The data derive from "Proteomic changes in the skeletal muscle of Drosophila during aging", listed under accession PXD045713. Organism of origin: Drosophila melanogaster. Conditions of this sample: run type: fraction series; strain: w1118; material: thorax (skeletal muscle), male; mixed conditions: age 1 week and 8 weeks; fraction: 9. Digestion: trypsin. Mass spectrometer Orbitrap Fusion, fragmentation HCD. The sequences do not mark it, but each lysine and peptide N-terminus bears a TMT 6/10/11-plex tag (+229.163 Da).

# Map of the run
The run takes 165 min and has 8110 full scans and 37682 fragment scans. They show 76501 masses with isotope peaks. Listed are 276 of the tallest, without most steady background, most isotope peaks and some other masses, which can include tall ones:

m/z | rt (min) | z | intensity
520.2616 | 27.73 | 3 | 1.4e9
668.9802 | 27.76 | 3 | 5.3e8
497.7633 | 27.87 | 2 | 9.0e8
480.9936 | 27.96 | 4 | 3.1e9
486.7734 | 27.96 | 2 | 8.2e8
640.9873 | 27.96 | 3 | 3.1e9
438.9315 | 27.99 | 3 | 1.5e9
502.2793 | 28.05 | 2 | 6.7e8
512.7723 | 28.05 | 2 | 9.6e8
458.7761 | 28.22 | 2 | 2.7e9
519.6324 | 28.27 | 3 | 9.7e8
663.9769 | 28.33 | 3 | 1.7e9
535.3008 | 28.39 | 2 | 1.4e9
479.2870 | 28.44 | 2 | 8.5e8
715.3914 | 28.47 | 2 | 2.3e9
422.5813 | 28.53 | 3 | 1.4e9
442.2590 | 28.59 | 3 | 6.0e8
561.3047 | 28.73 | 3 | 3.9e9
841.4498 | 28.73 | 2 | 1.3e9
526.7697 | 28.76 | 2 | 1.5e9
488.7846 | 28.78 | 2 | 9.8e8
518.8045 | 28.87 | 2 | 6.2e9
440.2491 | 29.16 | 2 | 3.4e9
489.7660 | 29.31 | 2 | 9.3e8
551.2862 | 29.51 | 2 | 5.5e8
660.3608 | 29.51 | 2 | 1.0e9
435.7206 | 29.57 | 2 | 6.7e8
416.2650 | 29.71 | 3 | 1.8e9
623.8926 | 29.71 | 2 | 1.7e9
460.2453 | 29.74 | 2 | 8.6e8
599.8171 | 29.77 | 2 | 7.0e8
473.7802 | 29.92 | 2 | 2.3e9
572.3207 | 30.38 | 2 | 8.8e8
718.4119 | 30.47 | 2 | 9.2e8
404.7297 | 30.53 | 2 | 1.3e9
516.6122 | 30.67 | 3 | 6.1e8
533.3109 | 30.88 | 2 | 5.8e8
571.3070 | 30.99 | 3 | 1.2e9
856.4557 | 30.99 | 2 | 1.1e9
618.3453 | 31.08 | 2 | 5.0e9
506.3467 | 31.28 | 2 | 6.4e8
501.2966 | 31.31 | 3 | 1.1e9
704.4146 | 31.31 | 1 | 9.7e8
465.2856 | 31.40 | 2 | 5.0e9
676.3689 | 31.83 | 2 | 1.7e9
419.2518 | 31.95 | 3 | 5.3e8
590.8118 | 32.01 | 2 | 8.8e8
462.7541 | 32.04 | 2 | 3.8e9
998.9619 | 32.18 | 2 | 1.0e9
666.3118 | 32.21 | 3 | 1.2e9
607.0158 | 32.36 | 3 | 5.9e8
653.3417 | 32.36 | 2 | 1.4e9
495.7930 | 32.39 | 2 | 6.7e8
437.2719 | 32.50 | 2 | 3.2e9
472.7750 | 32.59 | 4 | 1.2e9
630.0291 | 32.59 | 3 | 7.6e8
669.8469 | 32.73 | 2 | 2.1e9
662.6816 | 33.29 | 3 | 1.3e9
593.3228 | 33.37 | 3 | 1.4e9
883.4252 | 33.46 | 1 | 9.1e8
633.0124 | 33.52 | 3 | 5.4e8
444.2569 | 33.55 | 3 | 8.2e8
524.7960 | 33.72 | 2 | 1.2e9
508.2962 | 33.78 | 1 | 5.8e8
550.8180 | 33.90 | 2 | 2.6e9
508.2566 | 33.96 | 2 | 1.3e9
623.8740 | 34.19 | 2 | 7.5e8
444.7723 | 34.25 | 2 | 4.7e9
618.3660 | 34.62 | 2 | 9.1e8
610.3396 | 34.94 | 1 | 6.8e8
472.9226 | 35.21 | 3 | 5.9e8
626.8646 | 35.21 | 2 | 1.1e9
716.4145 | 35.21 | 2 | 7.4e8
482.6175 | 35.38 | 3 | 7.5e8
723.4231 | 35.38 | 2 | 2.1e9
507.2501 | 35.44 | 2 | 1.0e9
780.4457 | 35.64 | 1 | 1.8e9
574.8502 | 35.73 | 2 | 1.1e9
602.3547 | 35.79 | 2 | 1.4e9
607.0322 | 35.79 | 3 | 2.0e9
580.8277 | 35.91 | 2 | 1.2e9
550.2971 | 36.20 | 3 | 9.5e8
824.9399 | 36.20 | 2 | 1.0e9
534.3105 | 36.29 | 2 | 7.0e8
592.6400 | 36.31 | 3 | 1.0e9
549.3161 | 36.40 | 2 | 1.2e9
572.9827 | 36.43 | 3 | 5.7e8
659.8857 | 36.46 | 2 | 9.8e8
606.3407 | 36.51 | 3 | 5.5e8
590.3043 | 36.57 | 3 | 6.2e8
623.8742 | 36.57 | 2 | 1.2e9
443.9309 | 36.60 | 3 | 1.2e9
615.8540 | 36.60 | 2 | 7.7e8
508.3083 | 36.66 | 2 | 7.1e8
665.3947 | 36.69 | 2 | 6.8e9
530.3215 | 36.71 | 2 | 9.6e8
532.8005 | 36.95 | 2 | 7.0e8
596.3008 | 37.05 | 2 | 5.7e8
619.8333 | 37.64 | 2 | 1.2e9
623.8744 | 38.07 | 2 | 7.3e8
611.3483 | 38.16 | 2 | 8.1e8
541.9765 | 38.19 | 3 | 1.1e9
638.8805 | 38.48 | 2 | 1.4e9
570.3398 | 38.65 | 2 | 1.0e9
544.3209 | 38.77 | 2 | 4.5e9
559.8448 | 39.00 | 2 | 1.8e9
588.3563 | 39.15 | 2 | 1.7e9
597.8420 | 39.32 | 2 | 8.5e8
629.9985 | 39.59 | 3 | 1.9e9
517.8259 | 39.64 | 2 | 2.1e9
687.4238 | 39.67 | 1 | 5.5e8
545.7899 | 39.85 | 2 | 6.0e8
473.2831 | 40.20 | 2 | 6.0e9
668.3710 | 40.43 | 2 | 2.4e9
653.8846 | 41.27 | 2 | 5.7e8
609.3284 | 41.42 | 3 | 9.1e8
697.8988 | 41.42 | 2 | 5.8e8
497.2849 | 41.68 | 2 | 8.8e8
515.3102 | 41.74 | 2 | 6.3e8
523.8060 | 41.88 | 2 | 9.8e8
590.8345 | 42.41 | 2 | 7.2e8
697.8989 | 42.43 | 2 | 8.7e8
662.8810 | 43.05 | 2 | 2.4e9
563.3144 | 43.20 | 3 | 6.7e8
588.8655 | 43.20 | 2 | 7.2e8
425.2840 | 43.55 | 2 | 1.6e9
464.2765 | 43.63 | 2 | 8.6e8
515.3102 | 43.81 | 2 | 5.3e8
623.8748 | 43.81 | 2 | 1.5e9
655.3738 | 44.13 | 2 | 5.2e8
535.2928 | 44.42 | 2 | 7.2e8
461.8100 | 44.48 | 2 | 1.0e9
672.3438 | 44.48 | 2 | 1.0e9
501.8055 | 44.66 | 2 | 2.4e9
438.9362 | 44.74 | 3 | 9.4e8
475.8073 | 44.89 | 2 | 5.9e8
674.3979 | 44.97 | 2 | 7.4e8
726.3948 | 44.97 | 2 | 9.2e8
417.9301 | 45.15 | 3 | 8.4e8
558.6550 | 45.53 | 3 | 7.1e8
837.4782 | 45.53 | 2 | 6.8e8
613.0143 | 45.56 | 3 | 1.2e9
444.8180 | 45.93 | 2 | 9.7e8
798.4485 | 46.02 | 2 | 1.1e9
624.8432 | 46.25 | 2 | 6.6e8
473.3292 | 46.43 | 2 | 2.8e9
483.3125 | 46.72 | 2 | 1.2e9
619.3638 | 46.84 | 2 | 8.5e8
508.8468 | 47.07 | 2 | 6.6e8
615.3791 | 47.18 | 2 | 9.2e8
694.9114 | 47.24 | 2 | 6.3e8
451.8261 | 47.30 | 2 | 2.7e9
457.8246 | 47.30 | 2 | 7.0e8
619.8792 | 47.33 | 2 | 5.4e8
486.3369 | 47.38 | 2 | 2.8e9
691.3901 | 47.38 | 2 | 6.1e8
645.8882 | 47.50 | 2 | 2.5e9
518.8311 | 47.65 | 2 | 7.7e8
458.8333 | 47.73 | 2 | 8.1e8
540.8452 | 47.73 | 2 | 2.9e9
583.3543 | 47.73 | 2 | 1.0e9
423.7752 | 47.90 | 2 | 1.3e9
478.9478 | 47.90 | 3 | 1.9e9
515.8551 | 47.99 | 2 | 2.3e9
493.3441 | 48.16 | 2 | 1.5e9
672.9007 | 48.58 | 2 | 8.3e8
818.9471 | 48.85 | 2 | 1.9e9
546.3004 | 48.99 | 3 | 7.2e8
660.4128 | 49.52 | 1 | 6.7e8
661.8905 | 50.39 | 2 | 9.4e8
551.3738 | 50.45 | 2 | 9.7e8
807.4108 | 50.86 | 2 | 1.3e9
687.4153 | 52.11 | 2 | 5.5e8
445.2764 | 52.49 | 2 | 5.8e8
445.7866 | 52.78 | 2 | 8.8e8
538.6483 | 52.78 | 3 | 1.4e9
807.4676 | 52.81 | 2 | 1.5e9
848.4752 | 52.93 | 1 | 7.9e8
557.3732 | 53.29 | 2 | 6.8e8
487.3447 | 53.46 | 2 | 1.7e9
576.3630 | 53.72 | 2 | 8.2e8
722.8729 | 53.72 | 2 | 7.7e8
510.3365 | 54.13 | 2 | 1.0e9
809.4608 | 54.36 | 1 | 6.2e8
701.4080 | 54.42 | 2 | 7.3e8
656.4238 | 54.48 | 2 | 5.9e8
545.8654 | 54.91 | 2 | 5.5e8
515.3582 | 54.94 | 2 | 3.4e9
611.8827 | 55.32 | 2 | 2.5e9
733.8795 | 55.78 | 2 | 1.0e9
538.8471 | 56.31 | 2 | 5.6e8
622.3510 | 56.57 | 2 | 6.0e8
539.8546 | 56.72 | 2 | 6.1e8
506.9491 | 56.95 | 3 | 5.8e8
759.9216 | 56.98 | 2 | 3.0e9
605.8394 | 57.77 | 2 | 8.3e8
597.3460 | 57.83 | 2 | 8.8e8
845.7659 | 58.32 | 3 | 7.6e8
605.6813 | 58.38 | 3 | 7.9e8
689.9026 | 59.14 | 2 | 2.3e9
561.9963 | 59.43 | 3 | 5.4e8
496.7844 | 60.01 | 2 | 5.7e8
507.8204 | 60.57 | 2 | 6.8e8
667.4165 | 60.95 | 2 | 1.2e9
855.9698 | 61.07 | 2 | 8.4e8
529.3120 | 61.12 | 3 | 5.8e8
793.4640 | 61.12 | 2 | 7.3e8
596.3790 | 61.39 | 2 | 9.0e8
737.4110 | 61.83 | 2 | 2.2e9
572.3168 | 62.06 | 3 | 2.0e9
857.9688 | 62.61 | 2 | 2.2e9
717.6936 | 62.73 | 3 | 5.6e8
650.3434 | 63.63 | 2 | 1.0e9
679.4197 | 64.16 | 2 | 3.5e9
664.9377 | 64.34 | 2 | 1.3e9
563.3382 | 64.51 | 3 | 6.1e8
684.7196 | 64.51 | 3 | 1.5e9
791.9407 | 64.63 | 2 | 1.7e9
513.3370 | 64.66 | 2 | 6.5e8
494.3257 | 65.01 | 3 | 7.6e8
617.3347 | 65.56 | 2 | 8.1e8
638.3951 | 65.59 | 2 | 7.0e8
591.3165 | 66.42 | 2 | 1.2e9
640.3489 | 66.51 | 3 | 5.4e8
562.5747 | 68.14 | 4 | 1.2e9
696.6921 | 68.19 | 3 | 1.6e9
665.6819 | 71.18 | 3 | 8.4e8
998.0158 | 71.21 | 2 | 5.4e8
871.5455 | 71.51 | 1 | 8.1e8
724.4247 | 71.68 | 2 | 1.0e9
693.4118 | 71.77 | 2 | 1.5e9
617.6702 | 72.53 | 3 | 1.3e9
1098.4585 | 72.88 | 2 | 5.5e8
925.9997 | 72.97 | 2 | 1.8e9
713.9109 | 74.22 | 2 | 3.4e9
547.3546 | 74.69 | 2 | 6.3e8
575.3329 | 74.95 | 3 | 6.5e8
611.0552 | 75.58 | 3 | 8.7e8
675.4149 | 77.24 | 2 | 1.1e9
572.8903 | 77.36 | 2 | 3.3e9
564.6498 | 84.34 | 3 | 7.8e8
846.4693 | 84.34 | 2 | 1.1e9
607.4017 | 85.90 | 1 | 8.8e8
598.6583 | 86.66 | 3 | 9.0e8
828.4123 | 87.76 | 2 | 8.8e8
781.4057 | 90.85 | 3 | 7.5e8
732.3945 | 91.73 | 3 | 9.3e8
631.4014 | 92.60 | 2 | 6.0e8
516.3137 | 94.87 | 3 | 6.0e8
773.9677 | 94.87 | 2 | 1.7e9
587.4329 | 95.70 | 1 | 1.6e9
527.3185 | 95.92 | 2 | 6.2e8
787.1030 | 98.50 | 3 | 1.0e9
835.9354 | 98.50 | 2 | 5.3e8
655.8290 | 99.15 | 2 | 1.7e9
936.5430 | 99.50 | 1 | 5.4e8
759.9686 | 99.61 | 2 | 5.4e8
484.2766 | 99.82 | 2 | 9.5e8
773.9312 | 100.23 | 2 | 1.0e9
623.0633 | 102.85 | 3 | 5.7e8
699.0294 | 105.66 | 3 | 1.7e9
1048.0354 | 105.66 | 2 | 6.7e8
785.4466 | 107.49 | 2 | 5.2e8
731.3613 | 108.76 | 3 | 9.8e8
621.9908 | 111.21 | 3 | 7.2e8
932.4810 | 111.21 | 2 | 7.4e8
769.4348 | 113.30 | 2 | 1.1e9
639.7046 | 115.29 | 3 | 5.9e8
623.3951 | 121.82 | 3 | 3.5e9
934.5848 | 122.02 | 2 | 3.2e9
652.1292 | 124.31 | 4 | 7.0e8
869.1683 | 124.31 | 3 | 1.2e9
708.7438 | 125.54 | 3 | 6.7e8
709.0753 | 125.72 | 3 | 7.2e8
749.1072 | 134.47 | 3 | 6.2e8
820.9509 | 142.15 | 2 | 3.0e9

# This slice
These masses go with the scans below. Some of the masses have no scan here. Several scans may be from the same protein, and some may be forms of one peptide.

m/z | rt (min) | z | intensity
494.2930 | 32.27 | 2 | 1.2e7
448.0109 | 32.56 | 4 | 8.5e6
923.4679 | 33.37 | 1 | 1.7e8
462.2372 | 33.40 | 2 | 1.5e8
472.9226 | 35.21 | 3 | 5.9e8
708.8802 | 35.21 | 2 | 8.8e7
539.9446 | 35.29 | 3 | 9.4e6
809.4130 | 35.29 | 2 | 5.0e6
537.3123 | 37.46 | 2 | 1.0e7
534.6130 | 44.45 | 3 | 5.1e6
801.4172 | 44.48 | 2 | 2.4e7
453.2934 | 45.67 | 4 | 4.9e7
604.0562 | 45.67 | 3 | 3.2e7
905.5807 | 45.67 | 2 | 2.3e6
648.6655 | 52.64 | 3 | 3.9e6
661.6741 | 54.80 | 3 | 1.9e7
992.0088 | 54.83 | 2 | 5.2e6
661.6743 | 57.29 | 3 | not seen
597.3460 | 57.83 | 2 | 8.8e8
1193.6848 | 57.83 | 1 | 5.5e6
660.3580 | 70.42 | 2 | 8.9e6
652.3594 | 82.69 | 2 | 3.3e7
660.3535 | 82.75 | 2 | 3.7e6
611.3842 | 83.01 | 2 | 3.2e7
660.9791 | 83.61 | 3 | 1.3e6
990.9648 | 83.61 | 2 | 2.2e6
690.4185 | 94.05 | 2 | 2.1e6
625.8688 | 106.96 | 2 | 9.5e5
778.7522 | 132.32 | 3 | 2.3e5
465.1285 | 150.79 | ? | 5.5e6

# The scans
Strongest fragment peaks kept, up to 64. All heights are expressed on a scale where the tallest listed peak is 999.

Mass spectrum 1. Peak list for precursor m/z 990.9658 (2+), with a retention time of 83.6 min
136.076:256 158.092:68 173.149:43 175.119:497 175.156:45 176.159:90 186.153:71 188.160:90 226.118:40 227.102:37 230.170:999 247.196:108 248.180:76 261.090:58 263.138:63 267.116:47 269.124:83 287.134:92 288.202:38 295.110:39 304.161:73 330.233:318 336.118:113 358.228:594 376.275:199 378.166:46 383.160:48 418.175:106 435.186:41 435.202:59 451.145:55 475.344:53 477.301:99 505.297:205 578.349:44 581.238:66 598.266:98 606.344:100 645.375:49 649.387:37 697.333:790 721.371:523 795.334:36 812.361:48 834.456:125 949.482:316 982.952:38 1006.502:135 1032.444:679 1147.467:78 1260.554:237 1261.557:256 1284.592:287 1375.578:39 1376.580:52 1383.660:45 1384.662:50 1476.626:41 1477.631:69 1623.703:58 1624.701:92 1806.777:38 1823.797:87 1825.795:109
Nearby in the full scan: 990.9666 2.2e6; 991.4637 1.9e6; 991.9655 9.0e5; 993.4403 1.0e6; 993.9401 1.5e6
Fragment matches: y1 +R = 175.119 | y2 +E = 304.161 | y3 +M = 435.202 | y4 +Y = 598.266 | y5 +V = 697.333 | y6 +D = 812.361 | y8 +GY = 1032.444 | y9 +D = 1147.467 | y10 +L = 1260.554 | y11 +D = 1375.578 | y12 +T = 1476.626 | y13 +F = 1623.703 | b1 +Q = 358.228 | b2 +F = 505.297 | b3 +T = 606.344 | b4 +D = 721.371 | b5 +L = 834.456 | b6 +D = 949.482 | b7 +G = 1006.502 | b9 +YD = 1284.592 | b10 +V = 1383.660 | y1-NH3 = 158.092 | y2-NH3 = 287.134 | y3-NH3 = 418.175 | y4-NH3 = 581.238 | y6-NH3 = 795.334 | a1 = 330.233 | a2 = 477.301 | a3 = 578.349 | internal ME = 261.090 | internal VY = 263.138 | internal YM-CO = 267.116 | internal YM = 295.110 | internal DGY = 336.118 | internal YDV = 378.166 | internal GYDV = 435.186 | internal DGYD = 451.145 | immonium Y = 136.076 | tag ion = 230.170 | y10 isotope = 1261.557 | y11 isotope = 1376.580 | b10 isotope = 1384.662 | y12 isotope = 1477.631 | y13 isotope = 1624.701
Call: QFTDLDGYDVYMER - 99%

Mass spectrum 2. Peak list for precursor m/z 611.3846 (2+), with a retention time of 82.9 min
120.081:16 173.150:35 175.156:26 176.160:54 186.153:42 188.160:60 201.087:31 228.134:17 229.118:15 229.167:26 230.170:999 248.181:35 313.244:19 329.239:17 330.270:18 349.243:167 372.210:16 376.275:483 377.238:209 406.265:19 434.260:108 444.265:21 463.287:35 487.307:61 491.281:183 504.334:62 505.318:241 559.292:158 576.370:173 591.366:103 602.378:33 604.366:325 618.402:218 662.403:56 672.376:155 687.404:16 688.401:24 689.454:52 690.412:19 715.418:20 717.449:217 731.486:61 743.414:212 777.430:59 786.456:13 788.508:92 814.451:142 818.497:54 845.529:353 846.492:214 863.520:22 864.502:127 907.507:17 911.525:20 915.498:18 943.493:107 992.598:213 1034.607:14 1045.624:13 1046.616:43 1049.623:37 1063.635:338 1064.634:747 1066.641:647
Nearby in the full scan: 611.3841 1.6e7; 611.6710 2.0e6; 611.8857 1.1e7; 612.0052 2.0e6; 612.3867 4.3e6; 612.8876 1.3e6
Fragment matches: y1 +K = 376.275 | y2 +E = 505.318 | y3 +L = 618.402 | y4 +L = 731.486 | y5 +G = 788.508 | y6 +G = 845.529 | b1 +F = 377.238 | b2 +G = 434.260 | b3 +G = 491.281 | b4 +L = 604.366 | b5 +L = 717.449 | b6 +E = 846.492 | y2-H2O = 487.307 | a1 = 349.243 | a2 = 406.265 | a3 = 463.287 | a4 = 576.370 | a5 = 689.454 | a6 = 818.497 | parent-H2O(2+) = 602.378 | internal GGL = 228.134 | immonium F = 120.081 | tag ion = 230.170
Call: FGGLLEK - 99%
Apparently also in the isolation window: VDDLAAELDASQK/3 at m/z 611.67, with b2 = 444.265 | y2 = 504.334 | b3 = 559.292 | y3 = 591.366 | y4 = 662.403 | b4 = 672.376 | b5 = 743.414 | y5 = 777.430 | b6 = 814.451 | b7 = 943.493

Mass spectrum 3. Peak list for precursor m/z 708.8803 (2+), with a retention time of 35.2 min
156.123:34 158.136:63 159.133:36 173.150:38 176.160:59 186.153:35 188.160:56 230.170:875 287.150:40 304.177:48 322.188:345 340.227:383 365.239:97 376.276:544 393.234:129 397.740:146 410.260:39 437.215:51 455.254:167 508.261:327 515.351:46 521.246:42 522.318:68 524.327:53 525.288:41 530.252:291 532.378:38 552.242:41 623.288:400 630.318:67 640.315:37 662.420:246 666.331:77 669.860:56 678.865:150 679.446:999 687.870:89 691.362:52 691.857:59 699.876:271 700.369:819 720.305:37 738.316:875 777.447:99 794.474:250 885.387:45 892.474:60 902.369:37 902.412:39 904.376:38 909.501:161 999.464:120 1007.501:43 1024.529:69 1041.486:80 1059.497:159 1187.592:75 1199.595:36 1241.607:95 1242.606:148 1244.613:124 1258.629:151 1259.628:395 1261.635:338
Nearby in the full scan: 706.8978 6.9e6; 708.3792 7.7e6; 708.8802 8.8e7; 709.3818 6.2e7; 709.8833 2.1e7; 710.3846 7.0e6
Fragment matches: y1 +K = 376.276 | y2 +R = 532.378 | y3 +F = 679.446 | y4 +D = 794.474 | y4(2+) = 397.740 | y5 +D = 909.501 | y5(2+) = 455.254 | y6 +D = 1024.529 | b1 +Y = 393.234 | b2 +D = 508.261 | b3 +D = 623.288 | b4 +D = 738.316 | b5 +F = 885.387 | b6 +R = 1041.486 | b6(2+) = 521.246 | y2-NH3 = 515.351 | y3-NH3 = 662.420 | y4-NH3 = 777.447 | y5-NH3 = 892.474 | y6-NH3 = 1007.501 | b4-H2O = 720.305 | a1 = 365.239 | parent-H2O(2+) = 699.876 | parent-NH3(2+) = 700.369 | internal FR = 304.177 | tag ion = 230.170
Call: YDDDFRK - 99%

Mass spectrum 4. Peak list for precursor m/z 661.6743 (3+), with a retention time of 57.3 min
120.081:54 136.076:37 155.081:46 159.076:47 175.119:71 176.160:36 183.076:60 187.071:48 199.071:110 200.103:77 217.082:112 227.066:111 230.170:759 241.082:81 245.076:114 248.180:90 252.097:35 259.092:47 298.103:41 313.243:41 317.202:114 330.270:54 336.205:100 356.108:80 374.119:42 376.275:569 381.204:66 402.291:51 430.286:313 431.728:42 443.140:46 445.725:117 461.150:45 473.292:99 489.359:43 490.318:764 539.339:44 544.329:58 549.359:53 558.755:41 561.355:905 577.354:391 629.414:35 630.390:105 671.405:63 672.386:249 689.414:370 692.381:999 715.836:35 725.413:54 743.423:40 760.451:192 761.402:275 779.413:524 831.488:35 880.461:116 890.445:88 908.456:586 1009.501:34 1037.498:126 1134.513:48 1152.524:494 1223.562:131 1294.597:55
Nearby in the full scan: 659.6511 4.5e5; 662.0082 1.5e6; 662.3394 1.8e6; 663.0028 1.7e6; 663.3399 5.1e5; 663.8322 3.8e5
Fragment matches: y1 +K = 376.275 | y2 +N = 490.318 | y3 +A = 561.355 | y4 +Q = 689.414 | y5 +A = 760.451 | y6 +A = 831.488 | b1 +S = 317.202 | b2 +L = 430.286 | b3 +F = 577.354 | b4 +D = 692.381 | b5 +S = 779.413 | b6 +E = 908.456 | b7 +E = 1037.498 | b8 +D = 1152.524 | b9 +A = 1223.562 | b10 +A = 1294.597 | y2-NH3 = 473.292 | y3-NH3 = 544.329 | y4-H2O = 671.405 | y4-NH3 = 672.386 | y5-NH3 = 743.423 | b5-H2O = 761.402 | b6-H2O = 890.445 | b8-H2O = 1134.513 | a2 = 402.291 | a3 = 549.359 | a6 = 880.461 | a7 = 1009.501 | internal DA-CO = 159.076 | internal DA = 187.071 | internal SE-H2O = 199.071 | internal AQ = 200.103 | internal SE = 217.082 | internal ED-H2O = 227.066 | internal EE-H2O = 241.082 | internal ED = 245.076 | internal EE = 259.092 | internal EED-H2O = 356.108 | internal EED = 374.119 | internal DSEE = 461.150 | immonium F = 120.081 | tag ion = 230.170
Call: SLFDSEEDAAQANK - 99%

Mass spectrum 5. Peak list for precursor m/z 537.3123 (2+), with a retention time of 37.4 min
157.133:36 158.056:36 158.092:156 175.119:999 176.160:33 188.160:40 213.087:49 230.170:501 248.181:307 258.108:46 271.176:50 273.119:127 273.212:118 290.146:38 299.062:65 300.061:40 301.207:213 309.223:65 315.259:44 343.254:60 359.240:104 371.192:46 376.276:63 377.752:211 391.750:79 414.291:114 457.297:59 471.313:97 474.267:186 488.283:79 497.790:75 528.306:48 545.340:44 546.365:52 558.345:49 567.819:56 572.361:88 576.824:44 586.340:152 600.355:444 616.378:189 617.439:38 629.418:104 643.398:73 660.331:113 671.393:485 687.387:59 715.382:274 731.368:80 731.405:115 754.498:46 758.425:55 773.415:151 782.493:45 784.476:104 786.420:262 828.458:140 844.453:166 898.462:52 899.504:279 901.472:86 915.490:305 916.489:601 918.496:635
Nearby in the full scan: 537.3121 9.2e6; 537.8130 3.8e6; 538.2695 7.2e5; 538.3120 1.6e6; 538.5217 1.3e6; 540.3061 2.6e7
Fragment matches: y1 +R = 175.119 | y2 +D = 290.146 | y4 +AI = 474.267 | y6 +GE = 660.331 | y7 +L = 773.415 | b1 +A = 301.207 | b2 +L = 414.291 | b3 +G = 471.313 | b4 +E = 600.355 | b5 +A = 671.393 | b6 +I = 784.476 | b7 +D = 899.504 | y1-NH3 = 158.092 | y2-NH3 = 273.119 | a1 = 273.212 | a4 = 572.361 | a5 = 643.398 | parent-H2O(2+) = 528.306 | internal GEA = 258.108 | internal LGEA = 371.192 | tag ion = 230.170
Call: ALGEAIDR - 99%

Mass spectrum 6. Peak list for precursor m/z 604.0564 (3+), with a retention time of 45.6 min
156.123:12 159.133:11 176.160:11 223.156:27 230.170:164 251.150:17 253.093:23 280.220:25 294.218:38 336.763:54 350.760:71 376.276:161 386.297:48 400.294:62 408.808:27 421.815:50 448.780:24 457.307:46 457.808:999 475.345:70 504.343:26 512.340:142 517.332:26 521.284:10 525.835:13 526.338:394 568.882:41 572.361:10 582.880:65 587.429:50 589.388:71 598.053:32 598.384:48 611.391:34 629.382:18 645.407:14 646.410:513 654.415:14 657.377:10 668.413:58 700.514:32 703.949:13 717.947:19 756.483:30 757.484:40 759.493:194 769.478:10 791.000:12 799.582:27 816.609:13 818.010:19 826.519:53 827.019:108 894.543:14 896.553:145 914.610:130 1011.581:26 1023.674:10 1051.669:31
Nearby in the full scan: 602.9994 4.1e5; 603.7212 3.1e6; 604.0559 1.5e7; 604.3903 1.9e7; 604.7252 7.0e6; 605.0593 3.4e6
Fragment matches: y1 +K = 376.276 | y2 +V = 475.345 | y3 +N = 589.388 | y4 +G = 646.410 | y5 +I = 759.493 | y6 +H = 896.553 | y6(2+) = 448.780 | y7 +D = 1011.581 | b1 +K = 587.429 | b1(2+) = 294.218 | b2 +L = 700.514 | b2(2+) = 350.760 | b3 +V = 799.582 | b3(2+) = 400.294 | b4 +D = 914.610 | b4(2+) = 457.808 | b5 +H = 1051.669 | b5(2+) = 526.338 | b6(2+) +I = 582.880 | b7(2+) +G = 611.391 | b8(2+) +N = 668.413 | b9(2+) +V = 717.947 | y3-NH3 = 572.361 | y4-NH3 = 629.382 | b5-H2O(2+) = 517.332 | a5 = 1023.674 | parent-H2O(3+) = 598.053 | parent-NH3(3+) = 598.384 | internal HI-CO = 223.156 | internal HI = 251.150 | internal DH = 253.093 | tag ion = 230.170
Call: KLVDHIGNVK - 99%

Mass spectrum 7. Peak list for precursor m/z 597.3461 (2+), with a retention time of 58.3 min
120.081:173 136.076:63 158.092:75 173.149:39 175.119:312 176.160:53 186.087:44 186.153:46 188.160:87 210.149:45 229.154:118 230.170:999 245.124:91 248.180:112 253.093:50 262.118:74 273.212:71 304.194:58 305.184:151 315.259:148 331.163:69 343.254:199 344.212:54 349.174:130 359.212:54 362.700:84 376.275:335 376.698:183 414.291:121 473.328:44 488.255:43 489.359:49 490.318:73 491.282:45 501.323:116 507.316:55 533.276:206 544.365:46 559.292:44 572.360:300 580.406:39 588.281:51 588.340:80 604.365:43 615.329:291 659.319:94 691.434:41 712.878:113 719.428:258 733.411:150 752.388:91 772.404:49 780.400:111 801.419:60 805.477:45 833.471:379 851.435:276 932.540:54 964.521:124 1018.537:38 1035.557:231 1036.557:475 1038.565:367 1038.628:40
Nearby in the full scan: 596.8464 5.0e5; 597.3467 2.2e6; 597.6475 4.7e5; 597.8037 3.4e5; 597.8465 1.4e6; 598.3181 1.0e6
Fragment matches: y1 +R = 175.119 | y7 = 780.400 | y8 +A = 851.435 | b1 +L = 343.254 | b2 +A = 414.291 | b3 +S = 501.323 | b4 +A = 572.360 | b5 +F = 719.428 | b6 +N = 833.471 | b7 +V = 932.540 | y1-NH3 = 158.092 | y2-NH3 = 245.124 | a1 = 315.259 | a3 = 473.328 | a4 = 544.365 | a5 = 691.434 | a6 = 805.477 | parent-H2O(2+) = 588.340 | immonium F = 120.081 | tag ion = 230.170
Call: LASAFNVSR - 99%

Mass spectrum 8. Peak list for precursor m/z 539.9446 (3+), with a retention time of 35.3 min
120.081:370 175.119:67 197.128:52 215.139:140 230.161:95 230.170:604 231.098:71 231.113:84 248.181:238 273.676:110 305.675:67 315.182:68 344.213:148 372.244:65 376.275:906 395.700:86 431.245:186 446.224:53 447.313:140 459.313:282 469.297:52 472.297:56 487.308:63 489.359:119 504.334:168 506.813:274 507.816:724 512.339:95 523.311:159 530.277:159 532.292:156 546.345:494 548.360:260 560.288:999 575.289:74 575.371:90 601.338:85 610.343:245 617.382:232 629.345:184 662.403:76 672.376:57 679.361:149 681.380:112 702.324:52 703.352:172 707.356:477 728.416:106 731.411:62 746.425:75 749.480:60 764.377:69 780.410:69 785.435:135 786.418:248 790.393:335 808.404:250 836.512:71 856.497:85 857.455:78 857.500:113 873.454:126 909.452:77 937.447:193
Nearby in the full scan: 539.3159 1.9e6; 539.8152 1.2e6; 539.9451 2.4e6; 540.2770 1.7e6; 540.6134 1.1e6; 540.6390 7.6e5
Fragment matches: y1 +K = 376.275 | y2 +M[+15.9949] = 523.311 | y3 +S = 610.343 | y3(2+) = 305.675 | y4 +A = 681.380 | b1 +N = 344.213 | b2 +S = 431.245 | b3 +E = 560.288 | b4 +F = 707.356 | b5 +T = 808.404 | b6 +E = 937.447 | y2-CH4SO = 459.313 | y3-CH4SO = 546.345 | y3-CH4SO(2+) = 273.676 | y4-CH4SO = 617.382 | y5-CH4SO = 746.425 | b5-H2O = 790.393 | a3 = 532.292 | a4 = 679.361 | a5 = 780.410 | a6 = 909.452 | immonium F = 120.081 | tag ion = 230.170
Call: NSEFTEASM[+15.9949]K - 99%

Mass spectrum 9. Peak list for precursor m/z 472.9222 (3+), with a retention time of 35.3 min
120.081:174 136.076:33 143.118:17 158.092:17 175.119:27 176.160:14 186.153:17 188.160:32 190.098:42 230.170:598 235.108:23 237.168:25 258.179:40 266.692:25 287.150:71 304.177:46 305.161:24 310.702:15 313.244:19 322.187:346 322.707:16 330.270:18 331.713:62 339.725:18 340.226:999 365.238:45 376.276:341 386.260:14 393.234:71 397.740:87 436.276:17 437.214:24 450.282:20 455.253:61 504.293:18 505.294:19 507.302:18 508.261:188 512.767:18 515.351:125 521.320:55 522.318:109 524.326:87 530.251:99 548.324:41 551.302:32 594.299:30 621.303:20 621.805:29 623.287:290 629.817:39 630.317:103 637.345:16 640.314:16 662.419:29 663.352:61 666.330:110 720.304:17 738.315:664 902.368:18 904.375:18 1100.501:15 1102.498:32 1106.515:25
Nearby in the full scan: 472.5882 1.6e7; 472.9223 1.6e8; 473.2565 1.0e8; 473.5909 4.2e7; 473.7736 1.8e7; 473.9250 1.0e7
Same neutral mass as scan 3, at another charge and at about the same time. Recurring here: that scan's b1, b2, b3, b4, y1, y4(2+) and y5(2+).
Fragment matches: y1 +K = 376.276 | y2(2+) +R = 266.692 | y3(2+) +F = 340.226 | y4(2+) +D = 397.740 | y5(2+) +D = 455.253 | y6(2+) +D = 512.767 | b1 +Y = 393.234 | b2 +D = 508.261 | b3 +D = 623.287 | b4 +D = 738.315 | y2-NH3 = 515.351 | y2-NH3(2+) = 258.179 | y3-NH3 = 662.419 | y3-NH3(2+) = 331.713 | b4-H2O = 720.304 | a1 = 365.238 | internal FR = 304.177 | immonium F = 120.081 | immonium Y = 136.076 | tag ion = 230.170
Call: YDDDFRK - 99%

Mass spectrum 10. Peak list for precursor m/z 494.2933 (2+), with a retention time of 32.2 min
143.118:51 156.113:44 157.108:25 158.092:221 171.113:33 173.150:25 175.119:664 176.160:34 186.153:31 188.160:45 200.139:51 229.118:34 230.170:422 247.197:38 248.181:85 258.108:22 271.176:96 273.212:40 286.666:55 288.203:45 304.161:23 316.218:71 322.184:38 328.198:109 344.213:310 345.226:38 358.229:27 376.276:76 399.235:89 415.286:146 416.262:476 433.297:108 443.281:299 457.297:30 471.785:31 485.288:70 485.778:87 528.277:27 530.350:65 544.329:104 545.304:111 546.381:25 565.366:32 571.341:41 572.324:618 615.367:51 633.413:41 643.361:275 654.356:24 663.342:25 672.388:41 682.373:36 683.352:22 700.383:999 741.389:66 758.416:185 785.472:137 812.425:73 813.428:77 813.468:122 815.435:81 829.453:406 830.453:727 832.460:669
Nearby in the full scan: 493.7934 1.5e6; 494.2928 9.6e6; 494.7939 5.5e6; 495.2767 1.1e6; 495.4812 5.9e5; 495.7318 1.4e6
Fragment matches: y1 +R = 175.119 | y2 +L = 288.203 | y3 +G = 345.226 | y4 +A = 416.262 | y5 +E = 545.304 | b1 +N = 344.213 | b2 +V = 443.281 | b3 +E = 572.324 | b4 +A = 643.361 | b5 +G = 700.383 | b6 +L = 813.468 | y1-H2O = 157.108 | y1-NH3 = 158.092 | y2-NH3 = 271.176 | y3-NH3 = 328.198 | y4-NH3 = 399.235 | y5-NH3 = 528.277 | b5-H2O = 682.373 | b5-NH3 = 683.352 | a1 = 316.218 | a2 = 415.286 | a3 = 544.329 | a4 = 615.367 | a5 = 672.388 | a6 = 785.472 | parent-H2O(2+) = 485.288 | parent-NH3(2+) = 485.778 | internal GL-CO = 143.118 | internal GL = 171.113 | internal VE = 229.118 | internal EAG = 258.108 | tag ion = 230.170
Call: NVEAGLR - 99%

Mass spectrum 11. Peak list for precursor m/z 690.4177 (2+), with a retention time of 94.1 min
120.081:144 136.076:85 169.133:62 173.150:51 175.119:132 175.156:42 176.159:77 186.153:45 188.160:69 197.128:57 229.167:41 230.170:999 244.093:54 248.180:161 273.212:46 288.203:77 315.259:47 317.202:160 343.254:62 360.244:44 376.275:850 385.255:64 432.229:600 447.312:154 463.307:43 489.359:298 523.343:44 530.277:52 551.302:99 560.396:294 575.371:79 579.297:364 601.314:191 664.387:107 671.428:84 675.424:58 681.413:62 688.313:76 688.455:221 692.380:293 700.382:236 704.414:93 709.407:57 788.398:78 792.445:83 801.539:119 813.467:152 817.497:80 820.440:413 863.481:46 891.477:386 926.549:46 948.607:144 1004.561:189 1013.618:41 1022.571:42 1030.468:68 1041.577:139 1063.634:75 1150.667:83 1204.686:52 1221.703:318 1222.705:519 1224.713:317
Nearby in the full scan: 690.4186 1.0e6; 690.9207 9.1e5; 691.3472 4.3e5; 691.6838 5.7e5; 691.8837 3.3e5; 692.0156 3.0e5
Fragment matches: y1 +K = 376.275 | y2 +L = 489.359 | y3 +A = 560.396 | y4 +Q = 688.455 | y5 +L = 801.539 | y6 +F = 948.607 | y7 +D = 1063.634 | b1 +S = 317.202 | b2 +D = 432.229 | b3 +F = 579.297 | b4 +L = 692.380 | b5 +Q = 820.440 | b6 +A = 891.477 | b7 +L = 1004.561 | y4-NH3 = 671.428 | a3 = 551.302 | a4 = 664.387 | a5 = 792.445 | a6 = 863.481 | parent-H2O(2+) = 681.413 | immonium F = 120.081 | tag ion = 230.170
Call: SDFLQALK - 99%

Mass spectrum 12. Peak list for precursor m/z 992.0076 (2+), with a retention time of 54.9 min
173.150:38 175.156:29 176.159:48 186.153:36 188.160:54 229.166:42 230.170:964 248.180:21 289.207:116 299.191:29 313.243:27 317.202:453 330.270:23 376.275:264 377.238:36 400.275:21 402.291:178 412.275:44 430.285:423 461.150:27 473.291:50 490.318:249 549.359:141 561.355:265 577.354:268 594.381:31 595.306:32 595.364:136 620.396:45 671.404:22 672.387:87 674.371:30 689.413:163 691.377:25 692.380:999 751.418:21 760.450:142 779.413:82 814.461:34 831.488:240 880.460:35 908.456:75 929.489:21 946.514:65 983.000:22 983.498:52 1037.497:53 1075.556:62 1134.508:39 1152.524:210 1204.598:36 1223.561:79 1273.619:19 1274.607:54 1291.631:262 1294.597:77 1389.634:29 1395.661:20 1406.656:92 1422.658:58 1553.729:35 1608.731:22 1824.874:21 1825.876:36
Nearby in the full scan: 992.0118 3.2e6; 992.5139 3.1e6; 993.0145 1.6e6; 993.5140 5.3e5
The same neutral mass as scan 4, in a different charge state, but 2 min earlier. The peaks in common include scan 4's b9, b10, y1, y2, y3, y4, y5 and y6.
Fragment matches: y1 +K = 376.275 | y2 +N = 490.318 | y3 +A = 561.355 | y4 +Q = 689.413 | y5 +A = 760.450 | y6 +A = 831.488 | y7 +D = 946.514 | y8 +E = 1075.556 | y9 +E = 1204.598 | y10 +S = 1291.631 | y11 +D = 1406.656 | y12 +F = 1553.729 | b1 +S = 317.202 | b2 +L = 430.285 | b3 +F = 577.354 | b4 +D = 692.380 | b5 +S = 779.413 | b6 +E = 908.456 | b7 +E = 1037.497 | b8 +D = 1152.524 | b9 +A = 1223.561 | b10 +A = 1294.597 | b11 +Q = 1422.658 | y2-NH3 = 473.291 | y4-H2O = 671.404 | y4-NH3 = 672.387 | y6-NH3 = 814.461 | y7-NH3 = 929.489 | y10-H2O = 1273.619 | y10-NH3 = 1274.607 | y11-NH3 = 1389.634 | b2-H2O = 412.275 | b4-H2O = 674.371 | b8-H2O = 1134.508 | a1 = 289.207 | a2 = 402.291 | a3 = 549.359 | a5 = 751.418 | a6 = 880.460 | parent-H2O(2+) = 983.000 | parent-NH3(2+) = 983.498 | internal DSEE = 461.150 | tag ion = 230.170
Call: SLFDSEEDAAQANK - 99%

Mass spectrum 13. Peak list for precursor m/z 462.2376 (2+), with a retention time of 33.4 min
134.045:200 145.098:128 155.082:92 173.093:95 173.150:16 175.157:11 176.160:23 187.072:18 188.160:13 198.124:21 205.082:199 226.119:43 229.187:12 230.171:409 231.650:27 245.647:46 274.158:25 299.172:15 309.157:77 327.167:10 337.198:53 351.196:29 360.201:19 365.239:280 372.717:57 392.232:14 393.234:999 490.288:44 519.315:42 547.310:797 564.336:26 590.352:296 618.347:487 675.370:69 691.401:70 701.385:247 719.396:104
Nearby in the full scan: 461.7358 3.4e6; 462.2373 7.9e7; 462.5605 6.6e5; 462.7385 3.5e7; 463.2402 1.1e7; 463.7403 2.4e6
Fragment matches: y1 +D = 134.045 | y2 +A = 205.082 | b1 +Y = 393.234 | b2 +P = 490.288 | b3 +G = 547.310 | b4 +A = 618.347 | b5 +T = 719.396 | y2-H2O = 187.072 | b5-H2O = 701.385 | a1 = 365.239 | a3 = 519.315 | a4 = 590.352 | a5 = 691.401 | internal AT-CO = 145.098 | internal PG = 155.082 | internal AT = 173.093 | internal PGA = 226.119 | internal PGAT = 327.167 | tag ion = 230.171
Call: YPGATAD - 99%

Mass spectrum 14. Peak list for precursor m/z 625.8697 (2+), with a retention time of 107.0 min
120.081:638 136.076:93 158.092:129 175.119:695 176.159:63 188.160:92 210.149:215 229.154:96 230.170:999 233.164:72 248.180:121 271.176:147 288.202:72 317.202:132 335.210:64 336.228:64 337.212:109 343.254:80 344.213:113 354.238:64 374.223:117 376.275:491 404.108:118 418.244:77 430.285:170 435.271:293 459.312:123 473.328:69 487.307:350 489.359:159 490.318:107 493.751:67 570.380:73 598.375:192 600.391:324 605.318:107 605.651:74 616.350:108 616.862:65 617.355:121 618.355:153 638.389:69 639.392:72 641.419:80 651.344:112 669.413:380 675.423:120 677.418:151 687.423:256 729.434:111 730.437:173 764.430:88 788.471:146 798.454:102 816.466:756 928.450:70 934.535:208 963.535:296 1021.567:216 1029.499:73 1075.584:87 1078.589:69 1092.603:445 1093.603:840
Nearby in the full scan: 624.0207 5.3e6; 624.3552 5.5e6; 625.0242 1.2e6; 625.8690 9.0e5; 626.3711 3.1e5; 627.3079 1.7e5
Fragment matches: y1 +R = 175.119 | y2 +L = 288.202 | y3 +F = 435.271 | y5 +SE = 651.344 | y6 +L = 764.430 | y8 +GL = 934.535 | b1 +S = 317.202 | b2 +G = 374.223 | b3 +L = 487.307 | b4 +L = 600.391 | b5 +S = 687.423 | b6 +E = 816.466 | b7 +F = 963.535 | y1-NH3 = 158.092 | y2-NH3 = 271.176 | y3-NH3 = 418.244 | b5-H2O = 669.413 | b6-H2O = 798.454 | a3 = 459.312 | a6 = 788.471 | parent-H2O(2+) = 616.862 | parent-NH3(2+) = 617.355 | immonium F = 120.081 | tag ion = 230.170
Call: SGLLSEFLR - 99%

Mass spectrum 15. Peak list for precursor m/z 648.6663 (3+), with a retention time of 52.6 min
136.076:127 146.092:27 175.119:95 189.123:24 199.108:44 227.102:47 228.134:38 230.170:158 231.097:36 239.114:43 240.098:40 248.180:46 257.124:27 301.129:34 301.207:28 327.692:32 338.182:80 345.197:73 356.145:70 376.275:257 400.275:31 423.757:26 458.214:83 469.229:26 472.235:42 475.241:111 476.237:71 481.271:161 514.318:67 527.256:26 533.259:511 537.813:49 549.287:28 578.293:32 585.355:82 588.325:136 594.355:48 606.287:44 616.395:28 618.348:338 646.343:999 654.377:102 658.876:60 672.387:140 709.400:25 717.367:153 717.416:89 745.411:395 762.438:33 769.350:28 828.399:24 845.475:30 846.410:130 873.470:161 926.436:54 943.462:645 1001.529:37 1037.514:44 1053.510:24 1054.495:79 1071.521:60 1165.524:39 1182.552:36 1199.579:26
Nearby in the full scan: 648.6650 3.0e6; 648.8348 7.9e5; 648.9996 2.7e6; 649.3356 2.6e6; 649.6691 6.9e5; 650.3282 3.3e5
Fragment matches: y1 +R = 175.119 | y2 +Y = 338.182 | y3 +H = 475.241 | y4 +I = 588.325 | y5 +E = 717.367 | y6 +E = 846.410 | y7 +P = 943.462 | y7(2+) = 472.235 | y8 +Q = 1071.521 | y9 +Q = 1199.579 | b1 +D = 345.197 | b2 +M = 476.237 | b3 +G = 533.259 | b4 +L = 646.343 | b5 +V = 745.411 | b6 +Q = 873.470 | b7 +Q = 1001.529 | y3-NH3 = 458.214 | y6-H2O = 828.399 | y7-NH3 = 926.436 | y8-H2O = 1053.510 | y8-NH3 = 1054.495 | y8-H2O(2+) = 527.256 | y9-NH3 = 1182.552 | a4 = 618.348 | a5 = 717.416 | a6 = 845.475 | internal PE-CO = 199.108 | internal PE = 227.102 | internal VQ = 228.134 | internal QQ = 257.124 | internal HY = 301.129 | internal PEE = 356.145 | internal PEEI = 469.229 | internal PEEIH = 606.287 | internal PEEIHY = 769.350 | immonium Y = 136.076 | tag ion = 230.170
Call: DMGLVQQPEEIHYR - 99%

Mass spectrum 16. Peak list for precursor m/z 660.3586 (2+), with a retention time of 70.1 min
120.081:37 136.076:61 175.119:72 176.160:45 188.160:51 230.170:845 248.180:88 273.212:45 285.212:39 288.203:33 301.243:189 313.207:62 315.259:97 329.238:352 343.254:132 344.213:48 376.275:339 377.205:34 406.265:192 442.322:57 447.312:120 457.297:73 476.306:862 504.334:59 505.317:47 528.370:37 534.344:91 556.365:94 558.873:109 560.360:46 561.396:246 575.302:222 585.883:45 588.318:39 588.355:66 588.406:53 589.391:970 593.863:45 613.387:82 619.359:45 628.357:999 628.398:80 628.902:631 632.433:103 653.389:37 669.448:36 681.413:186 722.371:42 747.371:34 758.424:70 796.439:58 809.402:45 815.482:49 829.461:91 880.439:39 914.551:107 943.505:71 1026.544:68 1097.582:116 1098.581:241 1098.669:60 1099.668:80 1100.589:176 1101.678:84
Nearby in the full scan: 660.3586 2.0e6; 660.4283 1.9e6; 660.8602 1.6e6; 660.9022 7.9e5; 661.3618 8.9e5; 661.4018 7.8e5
Fragment matches: y1 +K = 376.275 | y2 +A = 447.312 | y3 +S = 534.344 | y4 +F = 681.413 | y5 +D = 796.439 | y6 +F = 943.505 | b1 +M[+15.9949] = 377.205 | b3-CH4SO = 575.302 | b4-CH4SO = 722.371 | b5-CH4SO = 809.402 | b6-CH4SO = 880.439 | parent-CH4SO(2+) = 628.357 | immonium F = 120.081 | tag ion = 230.170
Call: M[+15.9949]FDFSAK - 90%

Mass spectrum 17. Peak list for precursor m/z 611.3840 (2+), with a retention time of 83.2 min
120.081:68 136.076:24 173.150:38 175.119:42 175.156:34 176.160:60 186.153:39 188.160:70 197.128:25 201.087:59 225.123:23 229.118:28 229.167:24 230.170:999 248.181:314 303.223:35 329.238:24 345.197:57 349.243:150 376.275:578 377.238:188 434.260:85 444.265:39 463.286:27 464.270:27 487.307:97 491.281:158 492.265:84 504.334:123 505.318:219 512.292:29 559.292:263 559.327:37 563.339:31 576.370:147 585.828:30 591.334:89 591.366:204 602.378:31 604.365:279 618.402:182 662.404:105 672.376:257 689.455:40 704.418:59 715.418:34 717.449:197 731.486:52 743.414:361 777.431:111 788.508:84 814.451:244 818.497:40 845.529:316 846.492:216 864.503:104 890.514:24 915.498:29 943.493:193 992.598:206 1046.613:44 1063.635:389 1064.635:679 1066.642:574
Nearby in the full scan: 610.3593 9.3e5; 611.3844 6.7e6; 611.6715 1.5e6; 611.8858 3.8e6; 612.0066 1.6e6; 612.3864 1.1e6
Same precursor as scan 2 and at about the same time. Recurring here: that scan's b5, b6, y1, y2, y3, y4, y5 and y6.
Fragment matches: y1 +K = 376.275 | y2 +E = 505.318 | y3 +L = 618.402 | y4 +L = 731.486 | y5 +G = 788.508 | y6 +G = 845.529 | b1 +F = 377.238 | b2 +G = 434.260 | b3 +G = 491.281 | b4 +L = 604.365 | b5 +L = 717.449 | b6 +E = 846.492 | y2-H2O = 487.307 | a1 = 349.243 | a3 = 463.286 | a4 = 576.370 | a5 = 689.455 | a6 = 818.497 | parent-H2O(2+) = 602.378 | immonium F = 120.081 | tag ion = 230.170
Call: FGGLLEK - 99%
Apparently also in the isolation window: VDDLAAELDASQK/3 at m/z 611.67, with b2 = 444.265 | y2 = 504.334 | b3 = 559.292 | y3 = 591.366 | y4 = 662.404 | b4 = 672.376 | b5 = 743.414 | y5 = 777.431 | b6 = 814.451 | y6 = 890.514 | b7 = 943.493

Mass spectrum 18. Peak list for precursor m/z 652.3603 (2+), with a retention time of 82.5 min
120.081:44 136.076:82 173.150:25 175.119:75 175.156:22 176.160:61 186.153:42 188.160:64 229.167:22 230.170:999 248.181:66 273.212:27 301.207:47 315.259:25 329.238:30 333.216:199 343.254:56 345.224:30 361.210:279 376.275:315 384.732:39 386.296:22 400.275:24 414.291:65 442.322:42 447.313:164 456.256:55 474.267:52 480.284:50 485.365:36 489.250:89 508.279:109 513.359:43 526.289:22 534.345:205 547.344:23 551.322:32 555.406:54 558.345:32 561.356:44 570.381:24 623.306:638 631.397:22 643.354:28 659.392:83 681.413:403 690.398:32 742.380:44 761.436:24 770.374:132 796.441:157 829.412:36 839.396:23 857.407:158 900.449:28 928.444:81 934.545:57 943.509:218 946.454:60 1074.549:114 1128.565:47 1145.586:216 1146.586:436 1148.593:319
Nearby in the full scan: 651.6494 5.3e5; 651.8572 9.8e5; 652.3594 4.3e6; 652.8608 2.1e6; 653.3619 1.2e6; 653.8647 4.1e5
Relative to scan 16, this peptide measures about 16.00 Da lighter. The peaks in common include scan 16's y1, y2, y3, y4, y5 and y6. Moved by the same mass: that scan's b1 to 361.210.
Fragment matches: y1 +K = 376.275 | y2 +A = 447.313 | y3 +S = 534.345 | y4 +F = 681.413 | y5 +D = 796.441 | y6 +F = 943.509 | b1 +M = 361.210 | b2 +F = 508.279 | b3 +D = 623.306 | b4 +F = 770.374 | b5 +S = 857.407 | b6 +A = 928.444 | b5-H2O = 839.396 | a1 = 333.216 | a2 = 480.284 | a4 = 742.380 | a5 = 829.412 | a6 = 900.449 | parent-H2O(2+) = 643.354 | immonium F = 120.081 | tag ion = 230.170
Call: MFDFSAK - 99%

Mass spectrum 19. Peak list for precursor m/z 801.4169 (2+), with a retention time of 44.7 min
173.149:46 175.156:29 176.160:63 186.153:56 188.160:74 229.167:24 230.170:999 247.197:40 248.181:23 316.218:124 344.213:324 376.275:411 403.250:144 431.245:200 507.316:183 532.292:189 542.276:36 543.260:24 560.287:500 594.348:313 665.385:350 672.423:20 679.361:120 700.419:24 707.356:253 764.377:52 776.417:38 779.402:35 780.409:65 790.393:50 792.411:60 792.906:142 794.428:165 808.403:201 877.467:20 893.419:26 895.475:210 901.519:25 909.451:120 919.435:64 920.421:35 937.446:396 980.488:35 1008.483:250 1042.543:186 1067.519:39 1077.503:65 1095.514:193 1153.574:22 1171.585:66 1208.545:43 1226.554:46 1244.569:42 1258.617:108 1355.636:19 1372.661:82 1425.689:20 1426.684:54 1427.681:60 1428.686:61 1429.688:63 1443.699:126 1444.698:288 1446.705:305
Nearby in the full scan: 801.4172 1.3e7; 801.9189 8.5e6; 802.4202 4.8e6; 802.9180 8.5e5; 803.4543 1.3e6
Compared with scan 8, the neutral mass is about 15.99 Da lighter. Shared peaks include that scan's b1, b2, b3, b4, b5, b6 and y1. Shifted by that mass: that scan's y2 to 507.316, y3 to 594.348, y4 to 665.385.
Fragment matches: y1 +K = 376.275 | y2 +M = 507.316 | y3 +S = 594.348 | y4 +A = 665.385 | y5 +E = 794.428 | y6 +T = 895.475 | y7 +F = 1042.543 | y8 +E = 1171.585 | y9 +S = 1258.617 | b1 +N = 344.213 | b2 +S = 431.245 | b3 +E = 560.287 | b4 +F = 707.356 | b5 +T = 808.403 | b6 +E = 937.446 | b7 +A = 1008.483 | b8 +S = 1095.514 | b9 +M = 1226.554 | y5-H2O = 776.417 | y6-H2O = 877.467 | y8-H2O = 1153.574 | b3-H2O = 542.276 | b3-NH3 = 543.260 | b5-H2O = 790.393 | b6-H2O = 919.435 | b6-NH3 = 920.421 | b8-H2O = 1077.503 | b9-H2O = 1208.545 | a1 = 316.218 | a2 = 403.250 | a3 = 532.292 | a4 = 679.361 | a5 = 780.409 | a6 = 909.451 | a7 = 980.488 | a8 = 1067.519 | parent-H2O(2+) = 792.411 | parent-NH3(2+) = 792.906 | tag ion = 230.170
Call: NSEFTEASMK - 99%

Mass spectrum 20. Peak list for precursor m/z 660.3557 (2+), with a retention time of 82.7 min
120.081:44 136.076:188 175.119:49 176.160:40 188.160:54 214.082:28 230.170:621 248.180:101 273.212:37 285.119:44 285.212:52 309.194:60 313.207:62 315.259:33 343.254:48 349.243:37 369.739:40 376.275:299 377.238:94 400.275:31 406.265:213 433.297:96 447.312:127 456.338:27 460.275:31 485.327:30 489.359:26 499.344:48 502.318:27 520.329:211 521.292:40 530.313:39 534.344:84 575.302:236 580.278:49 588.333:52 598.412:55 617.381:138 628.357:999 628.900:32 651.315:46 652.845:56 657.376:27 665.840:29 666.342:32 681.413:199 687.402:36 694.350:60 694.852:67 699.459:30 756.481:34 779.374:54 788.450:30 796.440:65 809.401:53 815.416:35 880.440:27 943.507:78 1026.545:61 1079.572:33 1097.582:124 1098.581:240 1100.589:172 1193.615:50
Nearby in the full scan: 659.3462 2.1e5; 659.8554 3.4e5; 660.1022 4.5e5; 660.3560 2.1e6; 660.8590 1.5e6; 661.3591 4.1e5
Same precursor as scan 16, but 13 min later. Shared peaks include scan 16's y1, y2, y3, y4, y5 and y6.
Fragment matches: y1 +K = 376.275 | y2 +A = 447.312 | y3 +S = 534.344 | y4 +F = 681.413 | y5 +D = 796.440 | y6 +F = 943.507 | b2-CH4SO = 460.275 | b3-CH4SO = 575.302 | b5-CH4SO = 809.401 | b6-CH4SO = 880.440 | parent-CH4SO(2+) = 628.357 | immonium F = 120.081 | tag ion = 230.170
Call: M[+15.9949]FDFSAK - 90%

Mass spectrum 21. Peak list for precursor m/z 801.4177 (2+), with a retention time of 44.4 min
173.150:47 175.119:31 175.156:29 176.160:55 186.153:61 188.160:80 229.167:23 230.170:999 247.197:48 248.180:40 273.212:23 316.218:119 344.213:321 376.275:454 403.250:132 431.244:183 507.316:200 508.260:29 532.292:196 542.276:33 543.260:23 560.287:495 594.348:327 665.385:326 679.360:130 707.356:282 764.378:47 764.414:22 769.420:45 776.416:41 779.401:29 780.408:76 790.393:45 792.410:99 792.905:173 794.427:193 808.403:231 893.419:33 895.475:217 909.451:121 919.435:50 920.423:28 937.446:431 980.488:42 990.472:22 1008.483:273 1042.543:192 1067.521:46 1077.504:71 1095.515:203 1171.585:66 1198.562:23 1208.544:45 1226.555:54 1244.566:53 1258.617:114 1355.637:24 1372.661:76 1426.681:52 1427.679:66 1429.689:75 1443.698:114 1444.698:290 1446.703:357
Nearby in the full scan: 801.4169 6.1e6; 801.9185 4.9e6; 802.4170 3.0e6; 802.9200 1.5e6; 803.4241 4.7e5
The same precursor as scan 19 and at about the same time. Shared peaks include scan 19's y2, y3, y4, y5, y6, y7, y8 and y9.
Fragment matches: y1 +K = 376.275 | y2 +M = 507.316 | y3 +S = 594.348 | y4 +A = 665.385 | y5 +E = 794.427 | y6 +T = 895.475 | y7 +F = 1042.543 | y8 +E = 1171.585 | y9 +S = 1258.617 | b1 +N = 344.213 | b2 +S = 431.244 | b3 +E = 560.287 | b4 +F = 707.356 | b5 +T = 808.403 | b6 +E = 937.446 | b7 +A = 1008.483 | b8 +S = 1095.515 | b9 +M = 1226.555 | y5-H2O = 776.416 | b3-H2O = 542.276 | b3-NH3 = 543.260 | b5-H2O = 790.393 | b6-H2O = 919.435 | b6-NH3 = 920.423 | b7-H2O = 990.472 | b8-H2O = 1077.504 | b9-H2O = 1208.544 | a1 = 316.218 | a2 = 403.250 | a3 = 532.292 | a4 = 679.360 | a5 = 780.408 | a6 = 909.451 | a7 = 980.488 | a8 = 1067.521 | a9 = 1198.562 | parent-H2O(2+) = 792.410 | parent-NH3(2+) = 792.905 | tag ion = 230.170
Call: NSEFTEASMK - 99%

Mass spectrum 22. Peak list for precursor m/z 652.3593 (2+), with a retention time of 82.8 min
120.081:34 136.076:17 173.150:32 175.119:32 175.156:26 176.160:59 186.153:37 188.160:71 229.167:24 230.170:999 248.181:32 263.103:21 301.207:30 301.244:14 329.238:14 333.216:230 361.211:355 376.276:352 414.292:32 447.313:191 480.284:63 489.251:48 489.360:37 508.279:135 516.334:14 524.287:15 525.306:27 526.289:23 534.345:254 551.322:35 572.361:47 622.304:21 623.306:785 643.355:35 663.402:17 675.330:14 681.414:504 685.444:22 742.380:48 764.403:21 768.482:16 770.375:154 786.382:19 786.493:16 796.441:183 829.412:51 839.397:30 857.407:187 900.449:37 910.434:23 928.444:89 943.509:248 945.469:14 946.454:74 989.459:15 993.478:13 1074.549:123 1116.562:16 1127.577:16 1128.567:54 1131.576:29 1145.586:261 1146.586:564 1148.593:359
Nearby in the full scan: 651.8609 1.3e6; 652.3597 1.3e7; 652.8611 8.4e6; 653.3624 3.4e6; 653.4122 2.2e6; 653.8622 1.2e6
The same precursor as scan 18 and at about the same time. The peaks in common include that scan's b5, b6, y1, y2, y3, y4, y5 and y6.
Fragment matches: y1 +K = 376.276 | y2 +A = 447.313 | y3 +S = 534.345 | y4 +F = 681.414 | y5 +D = 796.441 | y6 +F = 943.509 | b1 +M = 361.211 | b2 +F = 508.279 | b3 +D = 623.306 | b4 +F = 770.375 | b5 +S = 857.407 | b6 +A = 928.444 | y3-H2O = 516.334 | y4-H2O = 663.402 | b5-H2O = 839.397 | b6-H2O = 910.434 | a1 = 333.216 | a2 = 480.284 | a4 = 742.380 | a5 = 829.412 | a6 = 900.449 | parent-H2O(2+) = 643.355 | internal FD = 263.103 | immonium F = 120.081 | tag ion = 230.170
Call: MFDFSAK - 99%

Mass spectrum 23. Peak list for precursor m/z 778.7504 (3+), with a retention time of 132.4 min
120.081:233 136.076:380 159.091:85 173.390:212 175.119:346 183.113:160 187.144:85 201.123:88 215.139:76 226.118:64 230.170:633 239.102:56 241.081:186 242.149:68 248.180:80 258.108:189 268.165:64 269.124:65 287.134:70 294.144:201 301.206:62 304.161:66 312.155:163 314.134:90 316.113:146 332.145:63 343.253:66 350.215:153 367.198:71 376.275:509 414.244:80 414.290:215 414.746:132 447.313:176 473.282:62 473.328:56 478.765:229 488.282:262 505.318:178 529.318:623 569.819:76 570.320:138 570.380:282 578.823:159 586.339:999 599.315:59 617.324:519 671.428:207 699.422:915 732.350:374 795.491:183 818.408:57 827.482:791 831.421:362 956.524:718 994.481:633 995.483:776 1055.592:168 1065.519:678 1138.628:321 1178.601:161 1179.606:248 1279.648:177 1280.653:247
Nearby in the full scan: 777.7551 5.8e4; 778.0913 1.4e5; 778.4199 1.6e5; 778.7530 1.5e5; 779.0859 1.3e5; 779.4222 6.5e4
Fragment matches: y1 +R = 175.119 | y2 +E = 304.161 | y4 +AI = 488.282 | y5 +E = 617.324 | y6 +D = 732.350 | y7 +V = 831.421 | y8 +Y = 994.481 | y9 +A = 1065.519 | y10 +L = 1178.601 | y11 +T = 1279.648 | y14(2+) +QEV = 818.408 | b1 +A = 301.206 | b2 +L = 414.290 | b3 +D = 529.318 | b4 +G = 586.339 | b5 +I = 699.422 | b6 +Q = 827.482 | b7 +E = 956.524 | b8 +V = 1055.592 | y2-NH3 = 287.134 | y5-H2O = 599.315 | b9-H2O = 1138.628 | a5 = 671.428 | internal VT-H2O = 183.113 | internal TL-CO = 187.144 | internal VT = 201.123 | internal TL = 215.139 | internal IQ = 242.149 | internal QE = 258.108 | internal DEA = 316.113 | immonium Y = 136.076 | tag ion = 230.170 | y8 isotope = 995.483 | y11 isotope = 1280.653
Call: ALDGIQEVTLAYVDEAIER - 99%

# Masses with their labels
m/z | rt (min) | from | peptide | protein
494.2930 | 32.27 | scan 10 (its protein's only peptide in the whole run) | NVEAGLR | Nup188 (rests on one peptide)
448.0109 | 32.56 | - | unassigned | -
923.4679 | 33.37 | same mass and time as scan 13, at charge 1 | YPGATAD | Mtpbeta
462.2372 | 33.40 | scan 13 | YPGATAD | Mtpbeta
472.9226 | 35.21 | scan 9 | YDDDFRK | Mitofilin
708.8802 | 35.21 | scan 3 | YDDDFRK | Mitofilin
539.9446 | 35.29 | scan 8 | NSEFTEASM[+15.9949]K | Cyp12a4
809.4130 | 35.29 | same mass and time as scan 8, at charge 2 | NSEFTEASM[+15.9949]K | Cyp12a4
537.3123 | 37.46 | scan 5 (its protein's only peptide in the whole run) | ALGEAIDR | GH24245p (Q9W245) (rests on one peptide)
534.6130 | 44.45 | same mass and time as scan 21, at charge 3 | NSEFTEASMK | Cyp12a4
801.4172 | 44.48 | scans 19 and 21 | NSEFTEASMK | Cyp12a4
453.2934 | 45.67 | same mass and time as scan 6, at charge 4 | KLVDHIGNVK | Mitofilin
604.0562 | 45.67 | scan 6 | KLVDHIGNVK | Mitofilin
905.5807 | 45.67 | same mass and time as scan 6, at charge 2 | KLVDHIGNVK | Mitofilin
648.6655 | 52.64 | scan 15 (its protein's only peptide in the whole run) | DMGLVQQPEEIHYR | Uncharacterized protein, isoform D (A1Z8V8) (rests on one peptide)
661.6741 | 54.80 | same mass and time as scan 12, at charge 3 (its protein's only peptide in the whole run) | SLFDSEEDAAQANK | MIP20553p (D5A7S0) (rests on one peptide)
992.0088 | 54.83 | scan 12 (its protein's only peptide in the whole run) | SLFDSEEDAAQANK | MIP20553p (D5A7S0) (rests on one peptide)
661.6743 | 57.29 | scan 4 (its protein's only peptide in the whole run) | SLFDSEEDAAQANK | MIP20553p (D5A7S0) (rests on one peptide)
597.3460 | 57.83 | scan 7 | LASAFNVSR | Mtpbeta
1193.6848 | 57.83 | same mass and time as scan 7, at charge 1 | LASAFNVSR | Mtpbeta
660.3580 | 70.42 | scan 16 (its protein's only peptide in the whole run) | M[+15.9949]FDFSAK | IP11040p (Q9VGF3) (rests on one peptide)
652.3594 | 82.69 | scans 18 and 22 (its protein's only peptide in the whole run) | MFDFSAK | IP11040p (Q9VGF3) (rests on one peptide)
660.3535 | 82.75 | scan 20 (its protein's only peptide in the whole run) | M[+15.9949]FDFSAK | IP11040p (Q9VGF3) (rests on one peptide)
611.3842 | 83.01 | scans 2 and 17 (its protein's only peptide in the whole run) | FGGLLEK | Lis-1 (rests on one peptide)
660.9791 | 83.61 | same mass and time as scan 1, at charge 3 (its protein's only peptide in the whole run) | QFTDLDGYDVYMER | GM01152p (Q9W3T9) (rests on one peptide)
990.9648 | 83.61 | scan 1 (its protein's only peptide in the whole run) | QFTDLDGYDVYMER | GM01152p (Q9W3T9) (rests on one peptide)
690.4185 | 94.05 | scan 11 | SDFLQALK | Mitofilin
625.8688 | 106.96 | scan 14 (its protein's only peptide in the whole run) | SGLLSEFLR | AAA+ ATPase domain-containing protein (Q8IRD1) (rests on one peptide)
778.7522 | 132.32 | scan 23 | ALDGIQEVTLAYVDEAIER | Cyp12a4
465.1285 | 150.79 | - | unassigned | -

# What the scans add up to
- Scans 3, 6, 9 and 11: 3 peptides of MICOS complex subunit Mic60 (Mitofilin, P91928). These scans cover residues 93-99, 327-336 and 687-694 of its 739 residues.
- Scans 7 and 13: 2 peptides of acetyl-CoA C-acyltransferase (Mtpbeta, O77466). These scans cover residues 220-228 and 463-469 of its 469 residues.
- Scans 8, 19, 21 and 23: 2 peptides of Probable cytochrome P450 12a4, mitochondrial (Cyp12a4, Q9VE00). These scans cover residues 275-293 and 371-380 of its 536 residues.